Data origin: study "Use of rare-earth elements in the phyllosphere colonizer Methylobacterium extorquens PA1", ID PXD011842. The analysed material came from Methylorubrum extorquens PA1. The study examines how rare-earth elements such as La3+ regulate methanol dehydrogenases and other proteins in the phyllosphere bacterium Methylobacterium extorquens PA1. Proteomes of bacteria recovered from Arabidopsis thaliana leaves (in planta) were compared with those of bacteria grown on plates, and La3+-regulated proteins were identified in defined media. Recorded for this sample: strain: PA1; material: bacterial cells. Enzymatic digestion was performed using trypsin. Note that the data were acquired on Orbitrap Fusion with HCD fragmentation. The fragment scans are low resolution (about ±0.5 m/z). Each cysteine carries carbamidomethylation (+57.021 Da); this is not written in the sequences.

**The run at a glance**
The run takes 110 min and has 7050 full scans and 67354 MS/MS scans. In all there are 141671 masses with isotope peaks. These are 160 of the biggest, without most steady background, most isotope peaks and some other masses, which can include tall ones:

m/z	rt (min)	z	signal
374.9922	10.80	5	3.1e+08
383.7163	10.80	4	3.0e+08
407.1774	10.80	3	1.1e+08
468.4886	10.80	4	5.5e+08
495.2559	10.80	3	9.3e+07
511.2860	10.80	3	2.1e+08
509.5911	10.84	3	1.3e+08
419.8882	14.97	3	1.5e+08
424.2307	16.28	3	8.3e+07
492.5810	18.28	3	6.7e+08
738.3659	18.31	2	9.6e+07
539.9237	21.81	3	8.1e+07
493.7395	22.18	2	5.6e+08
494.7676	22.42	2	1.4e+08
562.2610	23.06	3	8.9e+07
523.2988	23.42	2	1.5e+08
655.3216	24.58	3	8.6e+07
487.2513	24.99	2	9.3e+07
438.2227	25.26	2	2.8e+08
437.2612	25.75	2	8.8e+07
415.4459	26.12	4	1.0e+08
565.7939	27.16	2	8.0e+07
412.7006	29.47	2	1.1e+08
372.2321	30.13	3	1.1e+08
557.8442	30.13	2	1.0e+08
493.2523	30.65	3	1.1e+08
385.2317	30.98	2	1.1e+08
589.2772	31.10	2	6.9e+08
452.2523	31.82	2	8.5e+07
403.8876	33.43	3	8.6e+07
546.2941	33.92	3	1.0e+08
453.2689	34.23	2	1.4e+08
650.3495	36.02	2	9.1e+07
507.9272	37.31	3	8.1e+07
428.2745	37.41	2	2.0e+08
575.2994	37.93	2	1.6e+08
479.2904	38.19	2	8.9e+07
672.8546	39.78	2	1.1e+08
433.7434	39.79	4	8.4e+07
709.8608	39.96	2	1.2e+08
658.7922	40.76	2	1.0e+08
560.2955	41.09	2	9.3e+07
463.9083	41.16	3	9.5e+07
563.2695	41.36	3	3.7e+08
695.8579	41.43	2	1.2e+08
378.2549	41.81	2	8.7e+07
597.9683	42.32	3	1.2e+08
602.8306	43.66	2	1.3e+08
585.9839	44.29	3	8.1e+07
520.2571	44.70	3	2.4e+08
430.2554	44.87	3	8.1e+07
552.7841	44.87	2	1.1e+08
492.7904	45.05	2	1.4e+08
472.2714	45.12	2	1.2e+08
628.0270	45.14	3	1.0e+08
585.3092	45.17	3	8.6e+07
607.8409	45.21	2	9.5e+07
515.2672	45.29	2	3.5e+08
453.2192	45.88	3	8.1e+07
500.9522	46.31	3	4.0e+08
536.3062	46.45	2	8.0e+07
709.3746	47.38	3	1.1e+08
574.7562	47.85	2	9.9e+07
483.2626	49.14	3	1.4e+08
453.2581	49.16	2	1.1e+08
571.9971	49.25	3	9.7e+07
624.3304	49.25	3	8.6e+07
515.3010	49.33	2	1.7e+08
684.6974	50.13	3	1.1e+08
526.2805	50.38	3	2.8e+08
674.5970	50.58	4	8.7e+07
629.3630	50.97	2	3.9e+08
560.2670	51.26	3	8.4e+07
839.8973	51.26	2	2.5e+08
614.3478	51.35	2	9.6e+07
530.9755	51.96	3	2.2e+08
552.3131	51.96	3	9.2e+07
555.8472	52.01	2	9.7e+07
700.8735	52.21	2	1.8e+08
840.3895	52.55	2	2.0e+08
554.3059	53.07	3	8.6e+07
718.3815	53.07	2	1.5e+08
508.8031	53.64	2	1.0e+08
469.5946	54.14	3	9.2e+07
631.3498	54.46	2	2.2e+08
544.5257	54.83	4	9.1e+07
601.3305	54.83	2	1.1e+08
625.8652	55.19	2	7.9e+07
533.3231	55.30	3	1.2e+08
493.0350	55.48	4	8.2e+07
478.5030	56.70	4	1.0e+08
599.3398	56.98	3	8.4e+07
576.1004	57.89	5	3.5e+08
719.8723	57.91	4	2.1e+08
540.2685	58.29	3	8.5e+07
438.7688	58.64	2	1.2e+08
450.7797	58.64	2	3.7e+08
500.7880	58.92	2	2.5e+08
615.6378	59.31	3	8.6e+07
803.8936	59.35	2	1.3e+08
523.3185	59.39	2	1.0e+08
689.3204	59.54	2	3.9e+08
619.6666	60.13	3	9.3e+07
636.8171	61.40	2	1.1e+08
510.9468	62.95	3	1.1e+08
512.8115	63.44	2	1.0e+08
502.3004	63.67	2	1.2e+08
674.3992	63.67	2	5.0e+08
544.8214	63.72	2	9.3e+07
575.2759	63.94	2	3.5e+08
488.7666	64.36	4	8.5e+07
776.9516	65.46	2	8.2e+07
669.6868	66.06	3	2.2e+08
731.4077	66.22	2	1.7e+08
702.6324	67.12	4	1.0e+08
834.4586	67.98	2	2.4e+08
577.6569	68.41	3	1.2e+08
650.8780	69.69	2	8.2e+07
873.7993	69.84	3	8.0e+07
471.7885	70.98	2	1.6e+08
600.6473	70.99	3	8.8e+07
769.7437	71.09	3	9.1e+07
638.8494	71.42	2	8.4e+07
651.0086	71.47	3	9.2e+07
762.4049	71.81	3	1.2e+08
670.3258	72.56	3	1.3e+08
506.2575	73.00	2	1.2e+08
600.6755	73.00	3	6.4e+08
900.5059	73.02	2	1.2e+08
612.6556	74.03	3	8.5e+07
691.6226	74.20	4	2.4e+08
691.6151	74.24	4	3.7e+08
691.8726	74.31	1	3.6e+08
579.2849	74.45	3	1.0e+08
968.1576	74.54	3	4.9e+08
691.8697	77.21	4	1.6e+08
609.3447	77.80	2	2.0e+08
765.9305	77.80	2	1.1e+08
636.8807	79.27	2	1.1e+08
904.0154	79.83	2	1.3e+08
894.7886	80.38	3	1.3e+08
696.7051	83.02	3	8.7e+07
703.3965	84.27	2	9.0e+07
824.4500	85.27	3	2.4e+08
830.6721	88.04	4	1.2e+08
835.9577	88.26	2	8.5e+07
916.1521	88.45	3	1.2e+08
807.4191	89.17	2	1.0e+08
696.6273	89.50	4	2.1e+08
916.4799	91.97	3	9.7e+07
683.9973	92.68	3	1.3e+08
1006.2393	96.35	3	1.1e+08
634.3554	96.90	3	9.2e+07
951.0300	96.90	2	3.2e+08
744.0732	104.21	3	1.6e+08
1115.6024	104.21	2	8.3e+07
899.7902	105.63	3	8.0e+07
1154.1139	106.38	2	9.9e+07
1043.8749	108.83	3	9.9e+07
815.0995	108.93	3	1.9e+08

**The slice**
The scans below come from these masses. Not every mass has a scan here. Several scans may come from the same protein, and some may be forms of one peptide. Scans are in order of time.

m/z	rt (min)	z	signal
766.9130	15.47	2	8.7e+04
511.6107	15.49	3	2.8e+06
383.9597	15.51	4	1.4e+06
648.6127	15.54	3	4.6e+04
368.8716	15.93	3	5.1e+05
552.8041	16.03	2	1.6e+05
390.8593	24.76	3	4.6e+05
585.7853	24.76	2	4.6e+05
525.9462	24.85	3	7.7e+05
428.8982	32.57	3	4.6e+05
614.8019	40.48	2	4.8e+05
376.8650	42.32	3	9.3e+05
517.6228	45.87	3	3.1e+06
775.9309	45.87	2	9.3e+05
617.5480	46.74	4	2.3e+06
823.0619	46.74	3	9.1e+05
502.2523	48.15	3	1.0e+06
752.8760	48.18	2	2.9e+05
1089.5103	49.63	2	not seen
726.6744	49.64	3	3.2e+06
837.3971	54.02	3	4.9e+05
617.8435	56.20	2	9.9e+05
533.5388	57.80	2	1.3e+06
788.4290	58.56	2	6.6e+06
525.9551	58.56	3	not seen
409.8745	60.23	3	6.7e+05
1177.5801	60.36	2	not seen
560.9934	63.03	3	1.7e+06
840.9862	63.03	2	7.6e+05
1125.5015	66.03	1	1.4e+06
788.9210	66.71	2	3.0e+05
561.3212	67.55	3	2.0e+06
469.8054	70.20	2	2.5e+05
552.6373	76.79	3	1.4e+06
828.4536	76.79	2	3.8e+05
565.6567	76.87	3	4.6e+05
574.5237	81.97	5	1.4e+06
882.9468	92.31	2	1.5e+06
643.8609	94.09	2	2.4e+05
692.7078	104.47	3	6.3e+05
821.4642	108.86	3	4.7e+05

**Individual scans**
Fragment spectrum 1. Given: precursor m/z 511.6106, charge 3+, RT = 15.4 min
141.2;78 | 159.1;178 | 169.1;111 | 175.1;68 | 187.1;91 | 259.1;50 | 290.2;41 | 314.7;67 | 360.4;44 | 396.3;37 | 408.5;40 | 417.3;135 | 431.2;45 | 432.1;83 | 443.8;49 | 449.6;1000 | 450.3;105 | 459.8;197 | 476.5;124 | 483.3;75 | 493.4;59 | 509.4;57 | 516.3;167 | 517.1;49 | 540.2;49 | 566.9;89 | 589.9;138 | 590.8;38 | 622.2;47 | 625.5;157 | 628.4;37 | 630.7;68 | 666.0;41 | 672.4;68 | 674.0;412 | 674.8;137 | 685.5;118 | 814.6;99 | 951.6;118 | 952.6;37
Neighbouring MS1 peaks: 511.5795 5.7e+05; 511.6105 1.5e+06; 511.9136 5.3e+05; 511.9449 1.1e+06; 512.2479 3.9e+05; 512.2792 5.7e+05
Peaks accounted for: 175.1 y1, 432.1 y4, 628.4 y6, 314.7 y6++, 685.5 y7, 814.6 y8, 951.6 y9, 476.5 y9++, 540.2 y10++, 589.9 y11++, 625.5 y12++, 417.3 y12+++, 674.0 y13++, 449.6 y13+++, 187.1 b2, 360.4 b7++, 169.1 b2-H2O, 159.1 a2, 952.6 y9 iso1
Best candidate: GEPAVKHEGPVTGVR - 0.99
From: Ribonuclease E (rne, B7KYL2, Methylorubrum extorquens)

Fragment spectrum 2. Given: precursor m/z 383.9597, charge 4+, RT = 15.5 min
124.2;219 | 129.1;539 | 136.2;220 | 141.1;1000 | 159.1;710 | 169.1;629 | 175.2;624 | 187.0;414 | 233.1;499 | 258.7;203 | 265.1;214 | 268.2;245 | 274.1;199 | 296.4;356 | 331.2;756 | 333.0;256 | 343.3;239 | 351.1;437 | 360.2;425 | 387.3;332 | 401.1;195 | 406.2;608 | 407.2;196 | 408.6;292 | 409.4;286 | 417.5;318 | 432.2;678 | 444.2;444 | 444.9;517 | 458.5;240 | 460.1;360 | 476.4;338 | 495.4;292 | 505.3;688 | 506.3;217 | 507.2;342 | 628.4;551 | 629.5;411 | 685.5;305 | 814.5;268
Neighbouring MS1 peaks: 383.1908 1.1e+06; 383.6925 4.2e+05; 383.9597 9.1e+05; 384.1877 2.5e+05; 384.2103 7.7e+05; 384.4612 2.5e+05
The same neutral mass as scan 1, in a different charge state and at about the same time. Recurring here: scan 1's b7++, y1, y4, y6, y7, y8, y9++ and y12+++.
Peaks accounted for: 175.2 y1, 274.1 y2, 331.2 y3, 432.2 y4, 628.4 y6, 685.5 y7, 343.3 y7++, 814.5 y8, 476.4 y9++, 417.5 y12+++, 187.0 b2, 360.2 b7++, 159.1 a2
Best candidate: GEPAVKHEGPVTGVR - 0.99
From: Ribonuclease E (rne, B7KYL2, Methylorubrum extorquens)

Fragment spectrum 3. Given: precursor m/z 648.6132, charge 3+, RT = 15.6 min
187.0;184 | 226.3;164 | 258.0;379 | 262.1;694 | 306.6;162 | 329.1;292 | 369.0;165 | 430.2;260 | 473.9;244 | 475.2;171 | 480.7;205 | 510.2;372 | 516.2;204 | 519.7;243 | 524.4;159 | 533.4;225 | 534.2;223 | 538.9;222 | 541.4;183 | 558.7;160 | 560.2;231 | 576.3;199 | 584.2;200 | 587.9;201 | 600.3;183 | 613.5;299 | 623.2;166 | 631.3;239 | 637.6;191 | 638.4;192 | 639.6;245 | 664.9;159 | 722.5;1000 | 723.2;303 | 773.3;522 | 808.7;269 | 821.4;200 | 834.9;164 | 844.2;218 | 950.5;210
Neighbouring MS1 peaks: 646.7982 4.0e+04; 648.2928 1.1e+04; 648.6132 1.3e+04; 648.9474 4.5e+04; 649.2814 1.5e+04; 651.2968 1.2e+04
Peaks accounted for: 262.1 y2, 430.2 y7++, 558.7 y9++, 623.2 y10++, 722.5 y12++, 773.3 y13++, 808.7 y14++, 844.2 y15++, 187.0 b2, 258.0 b3, 329.1 b4, 664.9 y11-H2O++
Best candidate: ADAAATPTEEQDHETDSR - 0.99
From: Flagellar hook-length control protein FliK (KEC54_03480, A0AAX3WGS5, Methylorubrum extorquens)

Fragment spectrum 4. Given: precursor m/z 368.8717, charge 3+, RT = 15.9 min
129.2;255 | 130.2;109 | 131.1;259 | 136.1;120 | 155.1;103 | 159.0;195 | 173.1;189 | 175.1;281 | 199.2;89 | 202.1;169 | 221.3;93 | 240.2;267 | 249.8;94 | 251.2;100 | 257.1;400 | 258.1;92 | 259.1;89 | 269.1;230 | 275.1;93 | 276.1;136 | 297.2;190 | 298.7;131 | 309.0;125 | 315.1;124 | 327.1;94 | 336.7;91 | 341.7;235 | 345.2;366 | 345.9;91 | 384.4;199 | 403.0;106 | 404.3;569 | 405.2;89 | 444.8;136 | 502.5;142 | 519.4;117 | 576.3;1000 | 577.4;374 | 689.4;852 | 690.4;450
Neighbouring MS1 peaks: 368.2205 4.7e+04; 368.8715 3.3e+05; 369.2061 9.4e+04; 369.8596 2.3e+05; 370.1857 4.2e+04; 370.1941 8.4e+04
Peaks accounted for: 175.1 y1, 276.1 y2, 404.3 y3, 576.3 y5, 689.4 y6, 345.2 y6++, 502.5 y10++, 159.0 b2, 131.1 a2, 275.1 a4, 405.2 y3 iso1, 577.4 y5 iso1, 690.4 y6 iso1
Best candidate: TGGSILGDKTR - 0.99
From: Methylmalonyl Co-A mutase-associated GTPase MeaB (meaB, A0AAX3WFM6, Methylorubrum extorquens)

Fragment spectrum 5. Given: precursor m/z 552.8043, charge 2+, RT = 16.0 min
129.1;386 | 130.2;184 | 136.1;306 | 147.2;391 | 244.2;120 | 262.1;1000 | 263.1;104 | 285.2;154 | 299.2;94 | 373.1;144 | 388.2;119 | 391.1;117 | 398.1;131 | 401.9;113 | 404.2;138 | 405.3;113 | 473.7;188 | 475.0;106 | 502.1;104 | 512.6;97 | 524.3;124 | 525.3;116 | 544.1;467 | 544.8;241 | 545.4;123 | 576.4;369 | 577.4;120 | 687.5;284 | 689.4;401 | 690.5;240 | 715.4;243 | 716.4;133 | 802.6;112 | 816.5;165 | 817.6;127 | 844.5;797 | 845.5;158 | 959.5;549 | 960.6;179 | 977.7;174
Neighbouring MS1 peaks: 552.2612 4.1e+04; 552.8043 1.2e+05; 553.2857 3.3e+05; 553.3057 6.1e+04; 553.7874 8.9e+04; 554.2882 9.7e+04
Same neutral mass as scan 4, at another charge and at about the same time. The peaks in common include scan 4's y3, y5 and y6.
Peaks accounted for: 404.2 y3, 576.4 y5, 689.4 y6, 802.6 y7, 401.9 y7++, 285.2 b4-H2O, 398.1 b5-H2O, 544.1 parent-H2O++, 577.4 y5 iso1
Best candidate: TGGSILGDKTR - 0.99
From: Methylmalonyl Co-A mutase-associated GTPase MeaB (meaB, A0AAX3WFM6, Methylorubrum extorquens)

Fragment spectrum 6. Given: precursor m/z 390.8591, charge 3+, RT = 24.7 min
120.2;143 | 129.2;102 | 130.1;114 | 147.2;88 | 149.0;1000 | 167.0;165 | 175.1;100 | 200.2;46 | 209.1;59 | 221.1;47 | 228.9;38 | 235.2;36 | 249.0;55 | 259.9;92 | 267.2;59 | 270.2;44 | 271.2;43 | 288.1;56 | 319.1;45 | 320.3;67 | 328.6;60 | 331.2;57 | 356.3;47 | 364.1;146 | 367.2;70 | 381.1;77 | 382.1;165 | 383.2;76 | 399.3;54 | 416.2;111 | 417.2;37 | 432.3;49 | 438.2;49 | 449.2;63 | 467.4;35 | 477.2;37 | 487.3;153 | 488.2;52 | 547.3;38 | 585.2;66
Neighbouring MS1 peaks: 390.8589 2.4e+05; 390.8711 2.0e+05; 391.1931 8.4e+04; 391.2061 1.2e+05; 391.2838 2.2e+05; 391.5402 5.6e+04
Peaks accounted for: 147.2 y1, 259.9 y2, 331.2 y3, 432.3 y4, 547.3 y5, 267.2 b2, 382.1 b3, 129.2 y1-H2O, 130.1 y1-NH3, 364.1 b3-H2O, 477.2 b4-H2O
Best candidate: EHDIEDTALK - 0.99
From: Ribonuclease E (rne, B7KYL2, Methylorubrum extorquens)

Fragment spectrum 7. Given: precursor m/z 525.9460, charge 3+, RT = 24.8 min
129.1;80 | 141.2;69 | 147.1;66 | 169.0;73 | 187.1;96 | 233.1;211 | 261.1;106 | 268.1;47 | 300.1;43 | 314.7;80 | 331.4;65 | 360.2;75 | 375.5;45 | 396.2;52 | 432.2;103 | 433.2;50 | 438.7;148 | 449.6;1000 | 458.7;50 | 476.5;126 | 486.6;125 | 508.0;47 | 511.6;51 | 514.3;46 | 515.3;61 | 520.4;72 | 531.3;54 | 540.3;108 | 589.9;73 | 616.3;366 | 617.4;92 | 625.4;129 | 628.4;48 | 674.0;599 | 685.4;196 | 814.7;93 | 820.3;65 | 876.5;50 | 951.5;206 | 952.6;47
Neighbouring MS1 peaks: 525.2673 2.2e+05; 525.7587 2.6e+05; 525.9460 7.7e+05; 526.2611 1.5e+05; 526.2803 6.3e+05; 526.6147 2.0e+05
Compared with scan 1, this peptide measures about 43.01 Da heavier. Recurring here: that scan's y7, y8, y9, y9++, y10++, y11++, y13++ and y13+++.
Peaks accounted for: 432.2 y4, 628.4 y6, 314.7 y6++, 685.4 y7, 814.7 y8, 951.5 y9, 476.5 y9++, 540.3 y10++, 589.9 y11++, 674.0 y13++, 449.6 y13+++, 616.3 y12-H2O++, 625.4 b6 or y12++, 952.6 y9 iso1
Best candidate: [Carbamyl]-GEPAVKHEGPVTGVR - 0.75
From: Ribonuclease E (rne, B7KYL2, Methylorubrum extorquens), if the peptide is right

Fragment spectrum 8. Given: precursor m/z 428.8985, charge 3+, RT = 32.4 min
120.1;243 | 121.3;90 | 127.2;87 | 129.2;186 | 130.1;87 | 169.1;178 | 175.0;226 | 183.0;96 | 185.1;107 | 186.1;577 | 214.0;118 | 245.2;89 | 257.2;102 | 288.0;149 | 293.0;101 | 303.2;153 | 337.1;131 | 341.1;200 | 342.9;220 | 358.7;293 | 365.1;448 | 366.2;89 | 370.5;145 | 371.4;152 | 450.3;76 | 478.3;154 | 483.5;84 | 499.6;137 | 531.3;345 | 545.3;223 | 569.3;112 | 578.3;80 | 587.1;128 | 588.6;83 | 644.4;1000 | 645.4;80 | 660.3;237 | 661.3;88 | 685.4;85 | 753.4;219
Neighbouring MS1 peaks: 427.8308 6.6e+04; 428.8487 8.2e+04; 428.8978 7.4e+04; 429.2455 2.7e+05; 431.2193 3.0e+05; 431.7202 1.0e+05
Peaks accounted for: 175.0 y1, 303.2 y2, 545.3 y4, 660.3 y5, 365.1 b3, 478.3 b4, 129.2 a1, 450.3 a4, 120.1 Imm-F, 366.2 b3 iso1, 661.3 y5 iso1
Best candidate: RAHLFDLEQR - 0.99
From: Ribonuclease E (rne, B7KYL2, Methylorubrum extorquens)

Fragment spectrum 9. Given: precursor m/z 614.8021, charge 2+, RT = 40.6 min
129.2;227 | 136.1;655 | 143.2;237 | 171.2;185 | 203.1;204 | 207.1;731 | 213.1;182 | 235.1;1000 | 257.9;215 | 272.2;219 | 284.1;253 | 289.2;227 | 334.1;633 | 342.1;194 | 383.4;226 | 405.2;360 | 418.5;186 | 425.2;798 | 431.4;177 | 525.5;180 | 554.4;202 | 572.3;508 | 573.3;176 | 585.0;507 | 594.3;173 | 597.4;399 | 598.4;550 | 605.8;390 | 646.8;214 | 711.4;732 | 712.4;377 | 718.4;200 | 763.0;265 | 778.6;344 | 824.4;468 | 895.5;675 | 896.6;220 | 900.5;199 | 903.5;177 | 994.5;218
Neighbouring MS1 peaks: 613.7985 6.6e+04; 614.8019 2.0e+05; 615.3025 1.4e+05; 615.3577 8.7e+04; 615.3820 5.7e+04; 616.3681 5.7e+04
Peaks accounted for: 425.2 y3, 597.4 y5, 711.4 y6, 824.4 y7, 895.5 y8, 994.5 y9, 235.1 b2, 334.1 b3, 405.2 b4, 207.1 a2, 605.8 parent-H2O++, 136.1 Imm-Y, 712.4 y6 iso1, 896.6 y8 iso1
Best candidate: AYVAINGDYRS - 0.99
From: Arginine biosynthesis bifunctional protein ArgJ (argJ, B7KZ22, Methylorubrum extorquens)

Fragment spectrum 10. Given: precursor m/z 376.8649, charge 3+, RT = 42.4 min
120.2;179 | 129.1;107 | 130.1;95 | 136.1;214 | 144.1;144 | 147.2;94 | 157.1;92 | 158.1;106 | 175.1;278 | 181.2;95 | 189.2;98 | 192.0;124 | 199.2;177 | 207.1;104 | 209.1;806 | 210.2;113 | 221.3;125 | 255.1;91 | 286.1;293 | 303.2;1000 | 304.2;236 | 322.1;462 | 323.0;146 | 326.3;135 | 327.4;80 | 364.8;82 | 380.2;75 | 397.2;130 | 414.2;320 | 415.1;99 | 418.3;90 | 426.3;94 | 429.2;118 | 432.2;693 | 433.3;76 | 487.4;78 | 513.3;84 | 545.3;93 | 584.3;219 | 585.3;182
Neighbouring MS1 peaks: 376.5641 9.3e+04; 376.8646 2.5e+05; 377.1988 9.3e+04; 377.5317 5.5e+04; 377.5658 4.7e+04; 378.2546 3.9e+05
Relative to scan 8, the neutral mass is about 156.10 Da lighter. The peaks in common include that scan's y1, y2 and y4. Moved by the same mass: that scan's b3 to 209.1 (b2 here), b4 to 322.1 (b3 here).
Peaks accounted for: 175.1 y1, 303.2 y2, 432.2 y3, 545.3 y4, 209.1 b2, 322.1 b3, 584.3 b5, 157.1 y1-H2O, 158.1 y1-NH3, 181.2 a2, 414.2 b7++ or y3-H2O, 120.2 Imm-F, 433.3 y3 iso1
Best candidate: AHLFDLEQR - 0.99
From: Ribonuclease E (rne, B7KYL2, Methylorubrum extorquens)

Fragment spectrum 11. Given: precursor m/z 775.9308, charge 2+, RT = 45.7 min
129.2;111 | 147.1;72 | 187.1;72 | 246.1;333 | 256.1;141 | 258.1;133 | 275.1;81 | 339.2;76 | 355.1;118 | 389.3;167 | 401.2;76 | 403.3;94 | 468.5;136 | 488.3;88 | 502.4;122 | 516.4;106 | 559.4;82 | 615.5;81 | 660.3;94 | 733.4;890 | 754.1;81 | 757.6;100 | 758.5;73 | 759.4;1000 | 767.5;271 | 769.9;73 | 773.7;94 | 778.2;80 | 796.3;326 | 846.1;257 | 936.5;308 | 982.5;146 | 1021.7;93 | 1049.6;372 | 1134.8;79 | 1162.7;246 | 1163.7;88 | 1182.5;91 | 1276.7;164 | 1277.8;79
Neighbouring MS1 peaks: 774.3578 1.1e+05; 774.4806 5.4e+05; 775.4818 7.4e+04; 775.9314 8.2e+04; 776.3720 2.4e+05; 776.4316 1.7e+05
Peaks accounted for: 147.1 y1, 275.1 y2, 389.3 y3, 502.4 y4, 615.5 y5, 778.2 y6, 258.1 b2, 488.3 b4, 660.3 b6, 773.7 b7, 936.5 b8, 1049.6 b9, 1162.7 b10, 1276.7 b11, 1021.7 a9, 1134.8 a10, 1163.7 b10 iso1, 1277.8 b11 iso1
Best candidate: TRTETALYILNQK - 0.99
From: Ribonuclease E (rne, B7KYL2, Methylorubrum extorquens)

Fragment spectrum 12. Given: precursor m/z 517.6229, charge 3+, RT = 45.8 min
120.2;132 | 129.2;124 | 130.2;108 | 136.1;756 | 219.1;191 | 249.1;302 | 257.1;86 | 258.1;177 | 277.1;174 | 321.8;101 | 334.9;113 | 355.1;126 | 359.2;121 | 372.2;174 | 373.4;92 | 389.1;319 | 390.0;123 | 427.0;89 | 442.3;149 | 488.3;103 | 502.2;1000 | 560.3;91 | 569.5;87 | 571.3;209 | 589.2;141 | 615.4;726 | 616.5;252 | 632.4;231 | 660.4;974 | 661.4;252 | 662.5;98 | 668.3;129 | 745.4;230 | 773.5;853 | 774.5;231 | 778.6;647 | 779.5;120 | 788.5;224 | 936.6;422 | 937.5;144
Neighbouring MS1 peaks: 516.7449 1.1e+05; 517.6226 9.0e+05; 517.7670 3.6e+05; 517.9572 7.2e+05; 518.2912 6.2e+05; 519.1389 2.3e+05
The same neutral mass as scan 11, at another charge and at about the same time. Recurring here: that scan's b4, b6, b7, b8, y3, y4, y5 and y6.
Peaks accounted for: 389.1 y3, 502.2 y4, 615.4 y5, 778.6 y6, 258.1 b2, 359.2 b3, 488.3 b4, 589.2 b5, 660.4 b6, 773.5 b7, 936.6 b8, 129.2 y1-H2O, 372.2 y3-NH3, 571.3 b5-H2O, 321.8 b6-H2O++, 136.1 Imm-Y, 616.5 y5 iso1, 661.4 b6 iso1, 774.5 b7 iso1, 779.5 y6 iso1, 937.5 b8 iso1
Best candidate: TRTETALYILNQK - 0.99
From: Ribonuclease E (rne, B7KYL2, Methylorubrum extorquens)

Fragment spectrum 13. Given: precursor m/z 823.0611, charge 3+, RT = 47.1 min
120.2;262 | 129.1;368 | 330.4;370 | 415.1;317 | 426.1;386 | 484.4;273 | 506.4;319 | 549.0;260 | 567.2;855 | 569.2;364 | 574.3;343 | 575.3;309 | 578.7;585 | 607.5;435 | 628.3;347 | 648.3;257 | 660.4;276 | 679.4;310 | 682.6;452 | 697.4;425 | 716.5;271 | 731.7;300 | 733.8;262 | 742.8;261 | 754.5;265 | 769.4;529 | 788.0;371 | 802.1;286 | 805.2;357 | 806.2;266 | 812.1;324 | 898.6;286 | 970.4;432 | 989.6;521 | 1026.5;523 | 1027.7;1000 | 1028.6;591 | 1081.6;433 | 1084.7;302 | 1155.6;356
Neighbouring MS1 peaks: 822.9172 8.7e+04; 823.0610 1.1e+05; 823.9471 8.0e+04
Peaks accounted for: 567.2 y5, 682.6 y6, 769.4 y7, 1026.5 y10, 1155.6 y11, 628.3 y12++, 1084.7 b11, 607.5 b12++, 484.4 b10-H2O++, 648.3 b13-H2O++ or b13-NH3++, 898.6 y8 or y17++
Best candidate: DGEGANKLVTVEVEGAESDPSAHR - 0.90
From: Arginine biosynthesis bifunctional protein ArgJ (argJ, B7KZ22, Methylorubrum extorquens)

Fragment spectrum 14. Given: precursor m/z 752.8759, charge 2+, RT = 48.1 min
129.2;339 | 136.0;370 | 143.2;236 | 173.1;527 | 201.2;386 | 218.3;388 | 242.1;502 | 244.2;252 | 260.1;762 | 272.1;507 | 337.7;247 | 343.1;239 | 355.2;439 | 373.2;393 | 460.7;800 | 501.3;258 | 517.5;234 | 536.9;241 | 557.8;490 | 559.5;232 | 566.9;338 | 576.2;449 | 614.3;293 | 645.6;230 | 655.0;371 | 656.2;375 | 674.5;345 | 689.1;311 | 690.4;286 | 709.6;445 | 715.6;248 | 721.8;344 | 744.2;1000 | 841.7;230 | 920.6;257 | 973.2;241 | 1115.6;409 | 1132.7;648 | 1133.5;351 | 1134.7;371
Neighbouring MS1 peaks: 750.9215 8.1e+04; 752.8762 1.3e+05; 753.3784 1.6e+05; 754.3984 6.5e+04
Peaks accounted for: 674.5 y5, 920.6 y7, 1132.7 y9, 566.9 y9++, 709.6 y12++, 260.1 b3, 373.2 b4, 614.3 y10-H2O++, 242.1 b3-H2O, 355.2 b4-H2O, 460.7 y7++ or y3, 744.2 parent-H2O++, 1133.5 y9 iso1
Best candidate: SATLPDMDTLRER - 0.98
From: Methylmalonyl Co-A mutase-associated GTPase MeaB (meaB, A0AAX3WFM6, Methylorubrum extorquens)

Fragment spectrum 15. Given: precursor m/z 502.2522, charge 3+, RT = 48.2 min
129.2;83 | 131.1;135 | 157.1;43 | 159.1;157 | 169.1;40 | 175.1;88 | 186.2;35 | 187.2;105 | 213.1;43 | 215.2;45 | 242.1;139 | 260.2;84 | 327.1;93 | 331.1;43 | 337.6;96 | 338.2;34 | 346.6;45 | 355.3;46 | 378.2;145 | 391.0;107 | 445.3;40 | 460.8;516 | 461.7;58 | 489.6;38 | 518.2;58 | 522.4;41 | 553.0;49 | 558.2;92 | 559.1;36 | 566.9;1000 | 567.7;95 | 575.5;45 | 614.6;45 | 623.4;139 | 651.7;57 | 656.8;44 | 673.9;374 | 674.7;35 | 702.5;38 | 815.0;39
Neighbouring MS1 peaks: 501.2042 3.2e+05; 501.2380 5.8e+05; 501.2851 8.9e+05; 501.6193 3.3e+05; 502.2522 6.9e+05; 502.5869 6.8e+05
Peaks accounted for: 175.1 y1, 337.6 y5++, 460.8 y7++, 518.2 y8++, 566.9 y9++, 378.2 y9+++, 623.4 y10++, 673.9 y11++, 159.1 b2, 260.2 b3, 187.2 b4++, 157.1 y1-H2O, 242.1 b3-H2O, 355.3 b4-H2O, 656.8 b12-H2O++, 131.1 a2
Best candidate: SATLPDMDTLRER - 0.99
From: Methylmalonyl Co-A mutase-associated GTPase MeaB (meaB, A0AAX3WFM6, Methylorubrum extorquens)

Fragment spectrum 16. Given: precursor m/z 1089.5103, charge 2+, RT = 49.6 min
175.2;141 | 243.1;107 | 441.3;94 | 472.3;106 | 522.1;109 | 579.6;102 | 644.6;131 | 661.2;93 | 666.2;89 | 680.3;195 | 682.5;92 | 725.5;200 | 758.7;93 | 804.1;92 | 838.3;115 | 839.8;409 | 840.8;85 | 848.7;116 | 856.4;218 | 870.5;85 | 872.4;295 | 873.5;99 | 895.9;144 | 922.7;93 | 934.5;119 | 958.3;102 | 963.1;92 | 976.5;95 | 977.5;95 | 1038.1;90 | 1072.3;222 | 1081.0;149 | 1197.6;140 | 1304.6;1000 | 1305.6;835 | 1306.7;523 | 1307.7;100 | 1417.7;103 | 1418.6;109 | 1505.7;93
Peaks accounted for: 175.2 y1, 976.5 y9, 1304.6 y12, 1417.7 y13, 839.8 y16++, 958.3 y9-H2O, 856.4 b9-H2O, 472.3 a5, 1305.6 y12 iso1, 1418.6 y13 iso1
Best candidate: TGVLESSSIPCAHCGGSGFVR - 0.90
From: Ribonuclease E (rne, B7KYL2, Methylorubrum extorquens)

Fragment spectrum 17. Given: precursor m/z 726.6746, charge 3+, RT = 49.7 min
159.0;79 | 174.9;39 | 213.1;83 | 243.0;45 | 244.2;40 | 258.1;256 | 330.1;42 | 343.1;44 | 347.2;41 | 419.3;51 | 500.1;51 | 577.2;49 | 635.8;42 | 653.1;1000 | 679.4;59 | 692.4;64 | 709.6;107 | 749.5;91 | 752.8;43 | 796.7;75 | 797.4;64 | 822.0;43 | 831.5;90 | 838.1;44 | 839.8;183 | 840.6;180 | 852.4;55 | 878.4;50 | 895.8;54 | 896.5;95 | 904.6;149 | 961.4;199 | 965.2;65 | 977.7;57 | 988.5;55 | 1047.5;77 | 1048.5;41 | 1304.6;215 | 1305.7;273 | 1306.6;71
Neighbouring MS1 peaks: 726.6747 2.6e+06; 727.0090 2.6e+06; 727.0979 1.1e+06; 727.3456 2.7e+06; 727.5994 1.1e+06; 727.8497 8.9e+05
Peaks accounted for: 679.4 y7, 1047.5 y10, 1304.6 y12, 653.1 y12++, 709.6 y13++, 752.8 y14++, 796.7 y15++, 904.6 y17++, 961.4 y18++, 159.0 b2, 258.1 b3, 500.1 b5, 839.8 y16++ or y8, 1048.5 y10 iso1
Best candidate: TGVLESSSIPCAHCGGSGFVR - 0.99
From: Ribonuclease E (rne, B7KYL2, Methylorubrum extorquens)

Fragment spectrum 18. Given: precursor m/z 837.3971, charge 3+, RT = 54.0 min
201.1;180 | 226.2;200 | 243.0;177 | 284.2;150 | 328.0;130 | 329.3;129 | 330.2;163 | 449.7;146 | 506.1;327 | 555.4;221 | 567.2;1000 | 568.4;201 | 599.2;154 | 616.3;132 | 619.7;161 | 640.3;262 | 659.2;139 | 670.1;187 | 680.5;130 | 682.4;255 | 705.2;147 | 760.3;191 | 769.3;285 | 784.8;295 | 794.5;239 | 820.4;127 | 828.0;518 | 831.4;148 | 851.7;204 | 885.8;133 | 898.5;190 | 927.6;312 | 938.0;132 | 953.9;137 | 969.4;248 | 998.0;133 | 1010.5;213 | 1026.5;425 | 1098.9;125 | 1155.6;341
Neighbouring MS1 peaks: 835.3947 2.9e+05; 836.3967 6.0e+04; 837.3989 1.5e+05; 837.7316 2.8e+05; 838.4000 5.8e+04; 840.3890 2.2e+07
Peaks accounted for: 567.2 y5, 284.2 y5++, 682.4 y6, 769.3 y7, 898.5 y8, 449.7 y8++, 969.4 y9, 1026.5 y10, 1155.6 y11, 784.8 y23+++, 927.6 b9, 1010.5 b10-H2O or y19-H2O++, 831.4 parent-H2O+++, 568.4 y5 iso1
Best candidate: [Carbamyl]-DGEGANKLVTVEVEGAESDPSAHR - 0.25
From: Arginine biosynthesis bifunctional protein ArgJ (argJ, B7KZ22, Methylorubrum extorquens), if the peptide is right

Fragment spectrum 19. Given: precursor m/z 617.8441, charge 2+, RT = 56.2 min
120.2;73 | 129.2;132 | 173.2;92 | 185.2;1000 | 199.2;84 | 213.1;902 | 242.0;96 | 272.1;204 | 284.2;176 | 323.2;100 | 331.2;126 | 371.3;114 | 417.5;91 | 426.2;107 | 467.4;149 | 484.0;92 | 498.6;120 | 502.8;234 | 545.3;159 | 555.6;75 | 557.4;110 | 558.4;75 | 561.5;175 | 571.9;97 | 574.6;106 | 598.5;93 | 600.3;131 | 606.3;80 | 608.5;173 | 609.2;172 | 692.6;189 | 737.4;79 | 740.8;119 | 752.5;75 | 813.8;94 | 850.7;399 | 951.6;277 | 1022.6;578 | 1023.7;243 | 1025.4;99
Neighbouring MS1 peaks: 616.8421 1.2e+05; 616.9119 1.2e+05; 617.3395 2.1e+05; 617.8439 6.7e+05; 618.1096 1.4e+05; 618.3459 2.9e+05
Peaks accounted for: 417.5 y3, 545.3 y4, 692.6 y5, 850.7 y7, 951.6 y8, 1022.6 y9, 561.5 y10++, 213.1 b2, 284.2 b3, 185.2 a2, 609.2 parent-H2O++, 120.2 Imm-F, 1023.7 y9 iso1
Best candidate: LVATSAFQLER - 0.99
From: Ribonuclease E (rne, B7KYL2, Methylorubrum extorquens)

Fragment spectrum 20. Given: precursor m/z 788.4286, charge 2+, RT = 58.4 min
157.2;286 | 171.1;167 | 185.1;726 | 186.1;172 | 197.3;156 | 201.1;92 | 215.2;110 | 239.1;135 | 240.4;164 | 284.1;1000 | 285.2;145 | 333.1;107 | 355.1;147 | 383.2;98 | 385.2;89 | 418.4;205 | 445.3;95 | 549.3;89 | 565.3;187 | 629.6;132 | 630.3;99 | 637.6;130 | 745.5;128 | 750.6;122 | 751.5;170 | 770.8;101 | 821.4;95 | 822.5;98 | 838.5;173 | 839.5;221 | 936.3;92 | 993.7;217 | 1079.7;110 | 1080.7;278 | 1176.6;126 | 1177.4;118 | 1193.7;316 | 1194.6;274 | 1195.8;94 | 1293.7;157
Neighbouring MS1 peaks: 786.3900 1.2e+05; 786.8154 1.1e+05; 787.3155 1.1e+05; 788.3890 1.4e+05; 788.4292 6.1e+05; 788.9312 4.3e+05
Peaks accounted for: 418.4 y4, 565.3 y5, 750.6 y7, 821.4 y8, 1079.7 y11, 1193.7 y12, 185.1 b2, 284.1 b3, 383.2 b4, 1176.6 y12-NH3, 993.7 b11-H2O, 157.2 a2, 1177.4 y12-NH3 iso1, 1194.6 y12 iso1
Best candidate: ALVVNSGNANAFTGLK - 0.99
From: Arginine biosynthesis bifunctional protein ArgJ (argJ, B7KZ22, Methylorubrum extorquens)

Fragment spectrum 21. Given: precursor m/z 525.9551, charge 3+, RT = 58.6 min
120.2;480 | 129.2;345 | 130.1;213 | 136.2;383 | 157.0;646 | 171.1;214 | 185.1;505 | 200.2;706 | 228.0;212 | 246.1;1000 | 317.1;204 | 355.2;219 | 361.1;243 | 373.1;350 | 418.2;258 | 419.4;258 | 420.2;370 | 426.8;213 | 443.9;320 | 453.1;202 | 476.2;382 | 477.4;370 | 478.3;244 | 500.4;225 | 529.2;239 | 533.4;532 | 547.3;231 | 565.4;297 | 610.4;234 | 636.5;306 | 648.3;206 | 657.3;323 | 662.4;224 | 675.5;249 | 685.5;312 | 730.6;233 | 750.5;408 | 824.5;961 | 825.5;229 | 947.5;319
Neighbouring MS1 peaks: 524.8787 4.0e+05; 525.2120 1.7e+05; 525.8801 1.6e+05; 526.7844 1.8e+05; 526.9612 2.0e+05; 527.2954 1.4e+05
The same neutral mass as scan 20, in a different charge state and at about the same time. Recurring here: scan 20's b2, y4, y5 and y7.
Peaks accounted for: 317.1 y3, 418.2 y4, 565.4 y5, 636.5 y6, 750.5 y7, 185.1 b2, 129.2 y1-H2O, 547.3 y5-H2O, 157.0 a2, 355.2 a4, 120.2 Imm-F
Best candidate: ALVVNSGNANAFTGLK - 0.90
From: Arginine biosynthesis bifunctional protein ArgJ (argJ, B7KZ22, Methylorubrum extorquens)

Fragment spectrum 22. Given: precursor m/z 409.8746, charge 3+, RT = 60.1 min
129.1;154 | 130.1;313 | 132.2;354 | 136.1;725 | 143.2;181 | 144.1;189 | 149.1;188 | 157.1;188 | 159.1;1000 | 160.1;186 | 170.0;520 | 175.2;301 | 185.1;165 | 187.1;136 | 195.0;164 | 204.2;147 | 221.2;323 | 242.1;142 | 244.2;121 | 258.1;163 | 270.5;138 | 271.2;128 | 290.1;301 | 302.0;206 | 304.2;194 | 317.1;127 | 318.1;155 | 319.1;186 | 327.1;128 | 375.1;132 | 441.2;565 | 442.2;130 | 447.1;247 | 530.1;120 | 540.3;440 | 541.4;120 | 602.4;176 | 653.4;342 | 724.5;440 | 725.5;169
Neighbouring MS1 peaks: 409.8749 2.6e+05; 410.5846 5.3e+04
Peaks accounted for: 175.2 y1, 304.2 y2, 441.2 y3, 221.2 y3++, 540.3 y4, 653.4 y5, 327.1 y5++, 724.5 y6, 318.1 b2, 290.1 a2, 159.1 Imm-W, 442.2 y3 iso1, 541.4 y4 iso1, 725.5 y6 iso1
Best candidate: WMWALVHER - 0.99
From: Methylmalonyl Co-A mutase-associated GTPase MeaB (meaB, A0AAX3WFM6, Methylorubrum extorquens)

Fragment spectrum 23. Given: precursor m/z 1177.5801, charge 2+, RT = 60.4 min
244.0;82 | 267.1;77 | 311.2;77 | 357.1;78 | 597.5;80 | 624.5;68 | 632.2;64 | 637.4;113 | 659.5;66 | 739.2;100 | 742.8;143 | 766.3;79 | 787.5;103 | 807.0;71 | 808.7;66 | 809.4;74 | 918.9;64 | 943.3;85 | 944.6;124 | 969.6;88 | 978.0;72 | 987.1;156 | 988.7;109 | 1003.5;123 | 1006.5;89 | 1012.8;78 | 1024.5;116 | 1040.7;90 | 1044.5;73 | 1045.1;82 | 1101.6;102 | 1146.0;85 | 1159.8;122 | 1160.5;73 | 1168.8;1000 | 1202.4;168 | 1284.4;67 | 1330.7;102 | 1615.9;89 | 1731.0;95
Relative to scan 6, the neutral mass is about 1183.59 Da heavier. The peaks in common include scan 6's b2. Moved by the same mass: scan 6's y1 to 1330.7 (y12 here), y4 to 1615.9 (y15 here), y5 to 1731.0 (y16 here).
Peaks accounted for: 1101.6 y10, 1330.7 y12, 1615.9 y15, 808.7 y15++, 1731.0 y16, 987.1 y18++, 1044.5 y19++, 267.1 b2, 624.5 b5, 739.2 b6, 1024.5 b9, 969.6 y9-H2O, 978.0 y18-H2O++, 1006.5 b9-H2O, 1168.8 parent-H2O++
Best candidate: EHDIEDTALKTNLEAAEEVAR - 0.90
From: Ribonuclease E (rne, B7KYL2, Methylorubrum extorquens)

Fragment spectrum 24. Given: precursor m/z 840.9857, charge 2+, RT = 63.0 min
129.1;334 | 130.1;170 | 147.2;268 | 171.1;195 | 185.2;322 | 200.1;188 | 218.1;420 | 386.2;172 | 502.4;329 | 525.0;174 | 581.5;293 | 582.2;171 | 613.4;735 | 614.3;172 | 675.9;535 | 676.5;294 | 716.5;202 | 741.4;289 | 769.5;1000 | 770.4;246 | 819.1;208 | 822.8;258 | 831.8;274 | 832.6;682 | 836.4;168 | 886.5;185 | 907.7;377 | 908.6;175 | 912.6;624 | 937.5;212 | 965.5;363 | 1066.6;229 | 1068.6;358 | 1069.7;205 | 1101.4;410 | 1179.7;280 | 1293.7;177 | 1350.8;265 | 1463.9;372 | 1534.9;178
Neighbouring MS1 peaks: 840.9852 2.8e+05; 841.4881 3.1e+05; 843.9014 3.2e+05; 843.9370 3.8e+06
Peaks accounted for: 147.2 y1, 218.1 y2, 502.4 y5, 716.5 y7, 912.6 y9, 1068.6 y11, 613.4 b5, 769.5 b7, 965.5 b9, 1066.6 b10, 1179.7 b11, 1293.7 b12, 1350.8 b13, 675.9 b13++, 1463.9 b14, 1534.9 b15, 200.1 y2-H2O, 129.1 a1, 741.4 a7, 937.5 a9, 831.8 parent-H2O++, 614.3 b5 iso1, 770.4 b7 iso1, 1069.7 y11 iso1
Best candidate: RVEIDGVPVTINGIAK - 0.99
From: Arginine biosynthesis bifunctional protein ArgJ (argJ, B7KZ22, Methylorubrum extorquens)

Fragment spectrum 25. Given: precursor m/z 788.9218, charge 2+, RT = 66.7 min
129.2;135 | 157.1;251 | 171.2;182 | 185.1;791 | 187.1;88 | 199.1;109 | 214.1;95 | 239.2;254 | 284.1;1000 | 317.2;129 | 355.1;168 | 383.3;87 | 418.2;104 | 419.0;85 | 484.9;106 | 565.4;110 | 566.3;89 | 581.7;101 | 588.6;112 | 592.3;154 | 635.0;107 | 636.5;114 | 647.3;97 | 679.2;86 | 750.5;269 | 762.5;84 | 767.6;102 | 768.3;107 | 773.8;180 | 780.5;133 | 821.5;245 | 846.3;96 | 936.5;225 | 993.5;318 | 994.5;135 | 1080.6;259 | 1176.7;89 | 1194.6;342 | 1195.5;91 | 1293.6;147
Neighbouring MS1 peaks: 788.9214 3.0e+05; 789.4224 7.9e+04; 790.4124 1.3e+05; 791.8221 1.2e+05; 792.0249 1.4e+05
Against scan 21, the neutral mass is about 0.99 Da heavier. The peaks in common include that scan's b2, y3, y4, y5, y6 and y7.
Peaks accounted for: 317.2 y3, 418.2 y4, 565.4 y5, 636.5 y6, 750.5 y7, 821.5 y8, 936.5 y9, 993.5 y10, 1080.6 y11, 1194.6 y12, 1293.6 y13, 647.3 y13++, 185.1 b2, 284.1 b3, 383.3 b4, 129.2 y1-H2O, 157.1 a2, 1195.5 y12 iso1
Best candidate: ALVVNSGN[Deamidated]ANAFTGLK - 0.98
From: Arginine biosynthesis bifunctional protein ArgJ (argJ, B7KZ22, Methylorubrum extorquens)

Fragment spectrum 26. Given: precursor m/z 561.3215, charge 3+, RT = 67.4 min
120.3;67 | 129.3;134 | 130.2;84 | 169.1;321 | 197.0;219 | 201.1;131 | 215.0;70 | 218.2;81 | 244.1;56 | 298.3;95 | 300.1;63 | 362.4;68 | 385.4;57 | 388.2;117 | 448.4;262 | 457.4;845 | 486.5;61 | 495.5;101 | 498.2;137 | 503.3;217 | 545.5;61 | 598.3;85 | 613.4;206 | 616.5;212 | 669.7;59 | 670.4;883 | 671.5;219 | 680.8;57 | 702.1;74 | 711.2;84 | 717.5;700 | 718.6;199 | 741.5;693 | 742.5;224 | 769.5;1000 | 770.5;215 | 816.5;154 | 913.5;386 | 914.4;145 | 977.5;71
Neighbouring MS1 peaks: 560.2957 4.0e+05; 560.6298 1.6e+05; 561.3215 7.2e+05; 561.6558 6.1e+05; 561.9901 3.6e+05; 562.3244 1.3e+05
Relative to scan 24, this peptide measures about 0.99 Da heavier. Recurring here: scan 24's b5, b7 and y2.
Peaks accounted for: 218.2 y2, 388.2 y4, 503.3 y5, 616.5 y6, 717.5 y7, 816.5 y8, 913.5 y9, 457.4 y9++, 498.2 b4, 613.4 b5, 670.4 b6, 769.5 b7, 201.1 y2-NH3, 598.3 y6-H2O, 448.4 y9-H2O++, 671.5 b6 iso1, 718.6 y7 iso1, 770.5 b7 iso1, 914.4 y9 iso1
Best candidate: RVEIDGVPVTIN[Deamidated]GIAK - 0.98
From: Arginine biosynthesis bifunctional protein ArgJ (argJ, B7KZ22, Methylorubrum extorquens)

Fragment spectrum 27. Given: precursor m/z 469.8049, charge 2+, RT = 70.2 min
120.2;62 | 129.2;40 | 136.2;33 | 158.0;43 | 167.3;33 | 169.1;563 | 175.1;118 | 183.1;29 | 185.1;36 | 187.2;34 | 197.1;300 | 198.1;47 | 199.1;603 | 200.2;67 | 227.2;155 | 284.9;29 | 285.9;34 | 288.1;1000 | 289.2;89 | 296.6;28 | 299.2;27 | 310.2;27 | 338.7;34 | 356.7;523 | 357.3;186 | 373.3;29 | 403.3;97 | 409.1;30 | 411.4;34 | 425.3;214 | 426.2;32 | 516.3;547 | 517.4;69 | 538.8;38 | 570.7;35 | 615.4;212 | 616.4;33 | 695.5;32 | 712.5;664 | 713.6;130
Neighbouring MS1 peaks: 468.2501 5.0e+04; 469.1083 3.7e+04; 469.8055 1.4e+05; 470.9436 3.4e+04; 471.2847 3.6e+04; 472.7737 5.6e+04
Peaks accounted for: 175.1 y1, 288.1 y2, 403.3 y3, 516.3 y4, 615.4 y5, 712.5 y6, 356.7 y6++, 227.2 b2, 158.0 y1-NH3, 199.1 a2, 517.4 y4 iso1, 616.4 y5 iso1, 713.6 y6 iso1
Best candidate: LIPVIDLR - 0.99
From: Nickel transporter (BK022_17715, A0A1S1P3F4, Methylorubrum extorquens)

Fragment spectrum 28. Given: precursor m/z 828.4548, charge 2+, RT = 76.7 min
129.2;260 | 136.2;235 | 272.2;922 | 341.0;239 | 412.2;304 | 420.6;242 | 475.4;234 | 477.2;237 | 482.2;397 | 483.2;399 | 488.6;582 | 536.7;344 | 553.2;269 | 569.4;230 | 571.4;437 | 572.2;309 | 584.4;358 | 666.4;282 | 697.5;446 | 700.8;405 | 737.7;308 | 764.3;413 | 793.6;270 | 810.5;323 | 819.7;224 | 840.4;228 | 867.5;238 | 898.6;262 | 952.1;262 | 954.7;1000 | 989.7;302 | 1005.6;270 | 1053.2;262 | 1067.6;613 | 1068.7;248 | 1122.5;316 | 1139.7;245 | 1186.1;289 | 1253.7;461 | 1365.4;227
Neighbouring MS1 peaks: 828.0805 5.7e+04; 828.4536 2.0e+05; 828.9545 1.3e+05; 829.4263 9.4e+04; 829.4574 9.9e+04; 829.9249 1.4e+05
Peaks accounted for: 341.0 y3, 412.2 y4, 483.2 y5, 584.4 y6, 697.5 y7, 810.5 y8, 954.7 y10, 1067.6 y11, 1253.7 y13, 129.2 y1-H2O, 793.6 y8-NH3, 272.2 b3-H2O, 571.4 b6-H2O, 819.7 parent-H2O++, 1068.7 y11 iso1
Best candidate: STTIDALGSLLTAAGHK - 0.99
From: Methylmalonyl Co-A mutase-associated GTPase MeaB (meaB, A0AAX3WFM6, Methylorubrum extorquens)

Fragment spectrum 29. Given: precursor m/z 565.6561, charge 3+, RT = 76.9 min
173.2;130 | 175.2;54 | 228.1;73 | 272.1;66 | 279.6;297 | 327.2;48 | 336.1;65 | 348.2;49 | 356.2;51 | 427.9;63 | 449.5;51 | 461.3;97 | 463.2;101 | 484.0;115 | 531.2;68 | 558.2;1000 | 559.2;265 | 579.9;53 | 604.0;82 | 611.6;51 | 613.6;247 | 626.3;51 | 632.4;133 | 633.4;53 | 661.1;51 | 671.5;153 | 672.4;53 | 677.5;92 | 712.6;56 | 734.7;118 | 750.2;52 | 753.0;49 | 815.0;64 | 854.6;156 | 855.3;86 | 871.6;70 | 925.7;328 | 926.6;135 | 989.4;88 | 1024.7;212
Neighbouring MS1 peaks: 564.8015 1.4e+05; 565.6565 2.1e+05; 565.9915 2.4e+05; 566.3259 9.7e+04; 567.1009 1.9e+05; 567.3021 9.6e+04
Peaks accounted for: 175.2 y1, 461.3 y4, 558.2 y5, 671.5 y6, 626.3 b6, 854.6 b8, 427.9 b8++, 925.7 b9, 463.2 b9++, 1024.7 b10, 559.2 y5 iso1, 672.4 y6 iso1, 926.6 b9 iso1
Best candidate: AAVRDLIDAVLPQTGR - 0.90
From: Methylmalonyl Co-A mutase-associated GTPase MeaB (meaB, A0AAX3WFM6, Methylorubrum extorquens)

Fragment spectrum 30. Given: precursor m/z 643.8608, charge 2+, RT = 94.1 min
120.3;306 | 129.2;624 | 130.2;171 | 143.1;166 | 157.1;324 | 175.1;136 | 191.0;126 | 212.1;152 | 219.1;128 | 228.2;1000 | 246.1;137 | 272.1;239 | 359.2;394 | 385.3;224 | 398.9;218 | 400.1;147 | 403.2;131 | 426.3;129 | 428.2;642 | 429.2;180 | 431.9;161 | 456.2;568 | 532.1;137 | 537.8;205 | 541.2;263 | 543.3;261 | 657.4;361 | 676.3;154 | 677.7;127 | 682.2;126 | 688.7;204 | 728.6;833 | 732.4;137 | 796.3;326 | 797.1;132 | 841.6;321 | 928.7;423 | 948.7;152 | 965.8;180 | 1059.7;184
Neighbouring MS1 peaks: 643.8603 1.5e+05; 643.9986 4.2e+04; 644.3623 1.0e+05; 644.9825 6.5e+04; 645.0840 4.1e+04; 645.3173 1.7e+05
Peaks accounted for: 246.1 y2, 456.2 y4, 543.3 y5, 657.4 y6, 728.6 y7, 841.6 y8, 928.7 y9, 1059.7 y10, 157.1 b1, 228.2 b2, 428.2 b4-H2O, 541.2 b5-H2O, 129.2 a1, 359.2 b3 or y3, 429.2 b4-H2O iso1
Best candidate: [Carbamyl]-IAMSIANSPLVK - 0.85
From: Arginine biosynthesis bifunctional protein ArgJ (argJ, B7KZ22, Methylorubrum extorquens)

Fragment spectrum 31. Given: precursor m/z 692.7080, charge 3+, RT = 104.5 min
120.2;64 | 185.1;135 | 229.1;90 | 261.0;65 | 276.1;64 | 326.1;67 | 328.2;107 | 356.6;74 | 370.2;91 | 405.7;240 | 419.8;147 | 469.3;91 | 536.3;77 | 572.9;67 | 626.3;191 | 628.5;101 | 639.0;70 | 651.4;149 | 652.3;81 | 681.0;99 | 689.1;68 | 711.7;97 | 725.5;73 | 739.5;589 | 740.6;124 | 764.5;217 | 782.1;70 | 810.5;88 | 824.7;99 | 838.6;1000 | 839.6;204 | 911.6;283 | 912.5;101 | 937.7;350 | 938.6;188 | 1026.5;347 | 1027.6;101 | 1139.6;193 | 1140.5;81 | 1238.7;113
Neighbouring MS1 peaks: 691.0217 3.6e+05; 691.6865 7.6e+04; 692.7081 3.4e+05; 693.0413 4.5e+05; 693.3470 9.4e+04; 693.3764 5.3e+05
Peaks accounted for: 276.1 y2, 536.3 y4, 651.4 y5, 326.1 y5++, 764.5 y6, 911.6 y7, 1026.5 y8, 1139.6 y9, 1238.7 y10, 626.3 b6, 739.5 b7, 370.2 b7++, 838.6 b8, 419.8 b8++, 937.7 b9, 469.3 b9++, 810.5 a8, 120.2 Imm-F, 652.3 y5 iso1, 740.6 b7 iso1, 839.6 b8 iso1, 912.5 y7 iso1, 938.6 b9 iso1, 1027.6 y8 iso1, 1140.5 y9 iso1
Best candidate: LRDLAGLVVIDFIDMEEK - 0.99
From: Ribonuclease E (rne, B7KYL2, Methylorubrum extorquens)

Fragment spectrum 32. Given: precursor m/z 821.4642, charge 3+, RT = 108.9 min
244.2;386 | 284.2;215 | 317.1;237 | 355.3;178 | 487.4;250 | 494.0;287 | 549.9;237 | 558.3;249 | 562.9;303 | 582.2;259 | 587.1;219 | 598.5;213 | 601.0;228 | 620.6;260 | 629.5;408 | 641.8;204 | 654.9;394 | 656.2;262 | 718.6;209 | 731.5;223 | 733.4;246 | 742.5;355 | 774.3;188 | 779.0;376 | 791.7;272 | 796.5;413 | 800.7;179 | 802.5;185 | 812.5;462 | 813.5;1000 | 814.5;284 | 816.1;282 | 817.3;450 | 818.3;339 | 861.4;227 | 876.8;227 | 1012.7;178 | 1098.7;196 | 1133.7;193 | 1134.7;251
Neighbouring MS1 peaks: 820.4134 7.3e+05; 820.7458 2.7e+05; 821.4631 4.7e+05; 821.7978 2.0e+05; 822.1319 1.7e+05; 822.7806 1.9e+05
Peaks accounted for: 317.1 y3, 487.4 y5, 244.2 y5++, 558.3 y6, 629.5 y7, 742.5 y8, 813.5 y9, 1012.7 y11, 876.8 y20++, 284.2 b3, 562.9 b12++, 598.5 b13++, 654.9 b14++, 861.4 b19++, 355.3 a4, 814.5 y9 iso1
Best candidate: LGLVNDVVEAGGALAAAQALAAGIAAR - 0.90
From: Enoyl-CoA hydratase domain-containing protein 3, mitochondrial (Mchl_4900, B7KSJ7, Methylorubrum extorquens)

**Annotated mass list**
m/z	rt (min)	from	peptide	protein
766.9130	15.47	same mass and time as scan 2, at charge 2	GEPAVKHEGPVTGVR	rne
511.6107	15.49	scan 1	GEPAVKHEGPVTGVR	rne
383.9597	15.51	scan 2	GEPAVKHEGPVTGVR	rne
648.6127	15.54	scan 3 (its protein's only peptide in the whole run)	ADAAATPTEEQDHETDSR	Flagellar hook-length control protein FliK (A0AAX3WGS5) (rests on one peptide)
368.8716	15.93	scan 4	TGGSILGDKTR	meaB
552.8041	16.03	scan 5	TGGSILGDKTR	meaB
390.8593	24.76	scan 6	EHDIEDTALK	rne
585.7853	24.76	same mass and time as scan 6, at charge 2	EHDIEDTALK	rne
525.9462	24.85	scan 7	[Carbamyl]-GEPAVKHEGPVTGVR (uncertain)	rne, if the peptide is right
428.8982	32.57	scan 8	RAHLFDLEQR	rne
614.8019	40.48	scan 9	AYVAINGDYRS	argJ
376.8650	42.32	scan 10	AHLFDLEQR	rne
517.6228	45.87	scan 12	TRTETALYILNQK	rne
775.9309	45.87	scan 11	TRTETALYILNQK	rne
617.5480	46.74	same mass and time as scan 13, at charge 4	DGEGANKLVTVEVEGAESDPSAHR	argJ
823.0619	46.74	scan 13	DGEGANKLVTVEVEGAESDPSAHR	argJ
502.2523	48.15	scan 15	SATLPDMDTLRER	meaB
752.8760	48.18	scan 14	SATLPDMDTLRER	meaB
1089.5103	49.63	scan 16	TGVLESSSIPCAHCGGSGFVR	rne
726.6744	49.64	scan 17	TGVLESSSIPCAHCGGSGFVR	rne
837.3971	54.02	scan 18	[Carbamyl]-DGEGANKLVTVEVEGAESDPSAHR (only a guess)	argJ, if the peptide is right
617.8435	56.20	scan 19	LVATSAFQLER	rne
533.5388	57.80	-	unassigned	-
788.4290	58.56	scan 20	ALVVNSGNANAFTGLK	argJ
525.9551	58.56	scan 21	ALVVNSGNANAFTGLK	argJ
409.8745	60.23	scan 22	WMWALVHER	meaB
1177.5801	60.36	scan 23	EHDIEDTALKTNLEAAEEVAR	rne
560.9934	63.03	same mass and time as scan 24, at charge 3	RVEIDGVPVTINGIAK	argJ
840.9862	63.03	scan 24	RVEIDGVPVTINGIAK	argJ
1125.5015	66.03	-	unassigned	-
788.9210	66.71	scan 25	ALVVNSGN[Deamidated]ANAFTGLK	argJ
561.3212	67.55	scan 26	RVEIDGVPVTIN[Deamidated]GIAK	argJ
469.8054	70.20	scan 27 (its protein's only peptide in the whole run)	LIPVIDLR	Nickel transporter (A0A1S1P3F4) (rests on one peptide)
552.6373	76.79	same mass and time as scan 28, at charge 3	STTIDALGSLLTAAGHK	meaB
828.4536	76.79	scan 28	STTIDALGSLLTAAGHK	meaB
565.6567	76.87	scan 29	AAVRDLIDAVLPQTGR	meaB
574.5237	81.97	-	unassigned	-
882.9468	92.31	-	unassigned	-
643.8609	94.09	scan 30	[Carbamyl]-IAMSIANSPLVK	argJ
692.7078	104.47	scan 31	LRDLAGLVVIDFIDMEEK	rne
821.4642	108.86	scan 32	LGLVNDVVEAGGALAAAQALAAGIAAR	Enoyl-CoA hydratase domain-containing protein 3, mitochondrial (B7KSJ7)

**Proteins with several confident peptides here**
- Scans 1, 2, 6, 8, 10, 11, 12, 16, 17, 19, 23 and 31: 9 peptides of Ribonuclease E (rne, B7KYL2, Methylorubrum extorquens). These scans cover residues 580-600, 604-621, 662-682, 711-733 and 746-771 of its 1046 residues. Scan 7 may belong here too.
- Scans 4, 5, 14, 15, 22, 28 and 29: 5 peptides of Methylmalonyl Co-A mutase-associated GTPase MeaB (meaB, A0AAX3WFM6, Methylorubrum extorquens). These scans cover residues 2-14, 39-54, 69-85, 98-108 and 279-287 of its 329 residues.
- Scans 9, 13, 20, 21, 24, 25, 26 and 30: 5 peptides of Arginine biosynthesis bifunctional protein ArgJ (argJ, B7KZ22, Methylorubrum extorquens). These scans cover residues 80-95, 173-188, 284-319 and 404-414 of its 414 residues. Scan 18 may belong here too.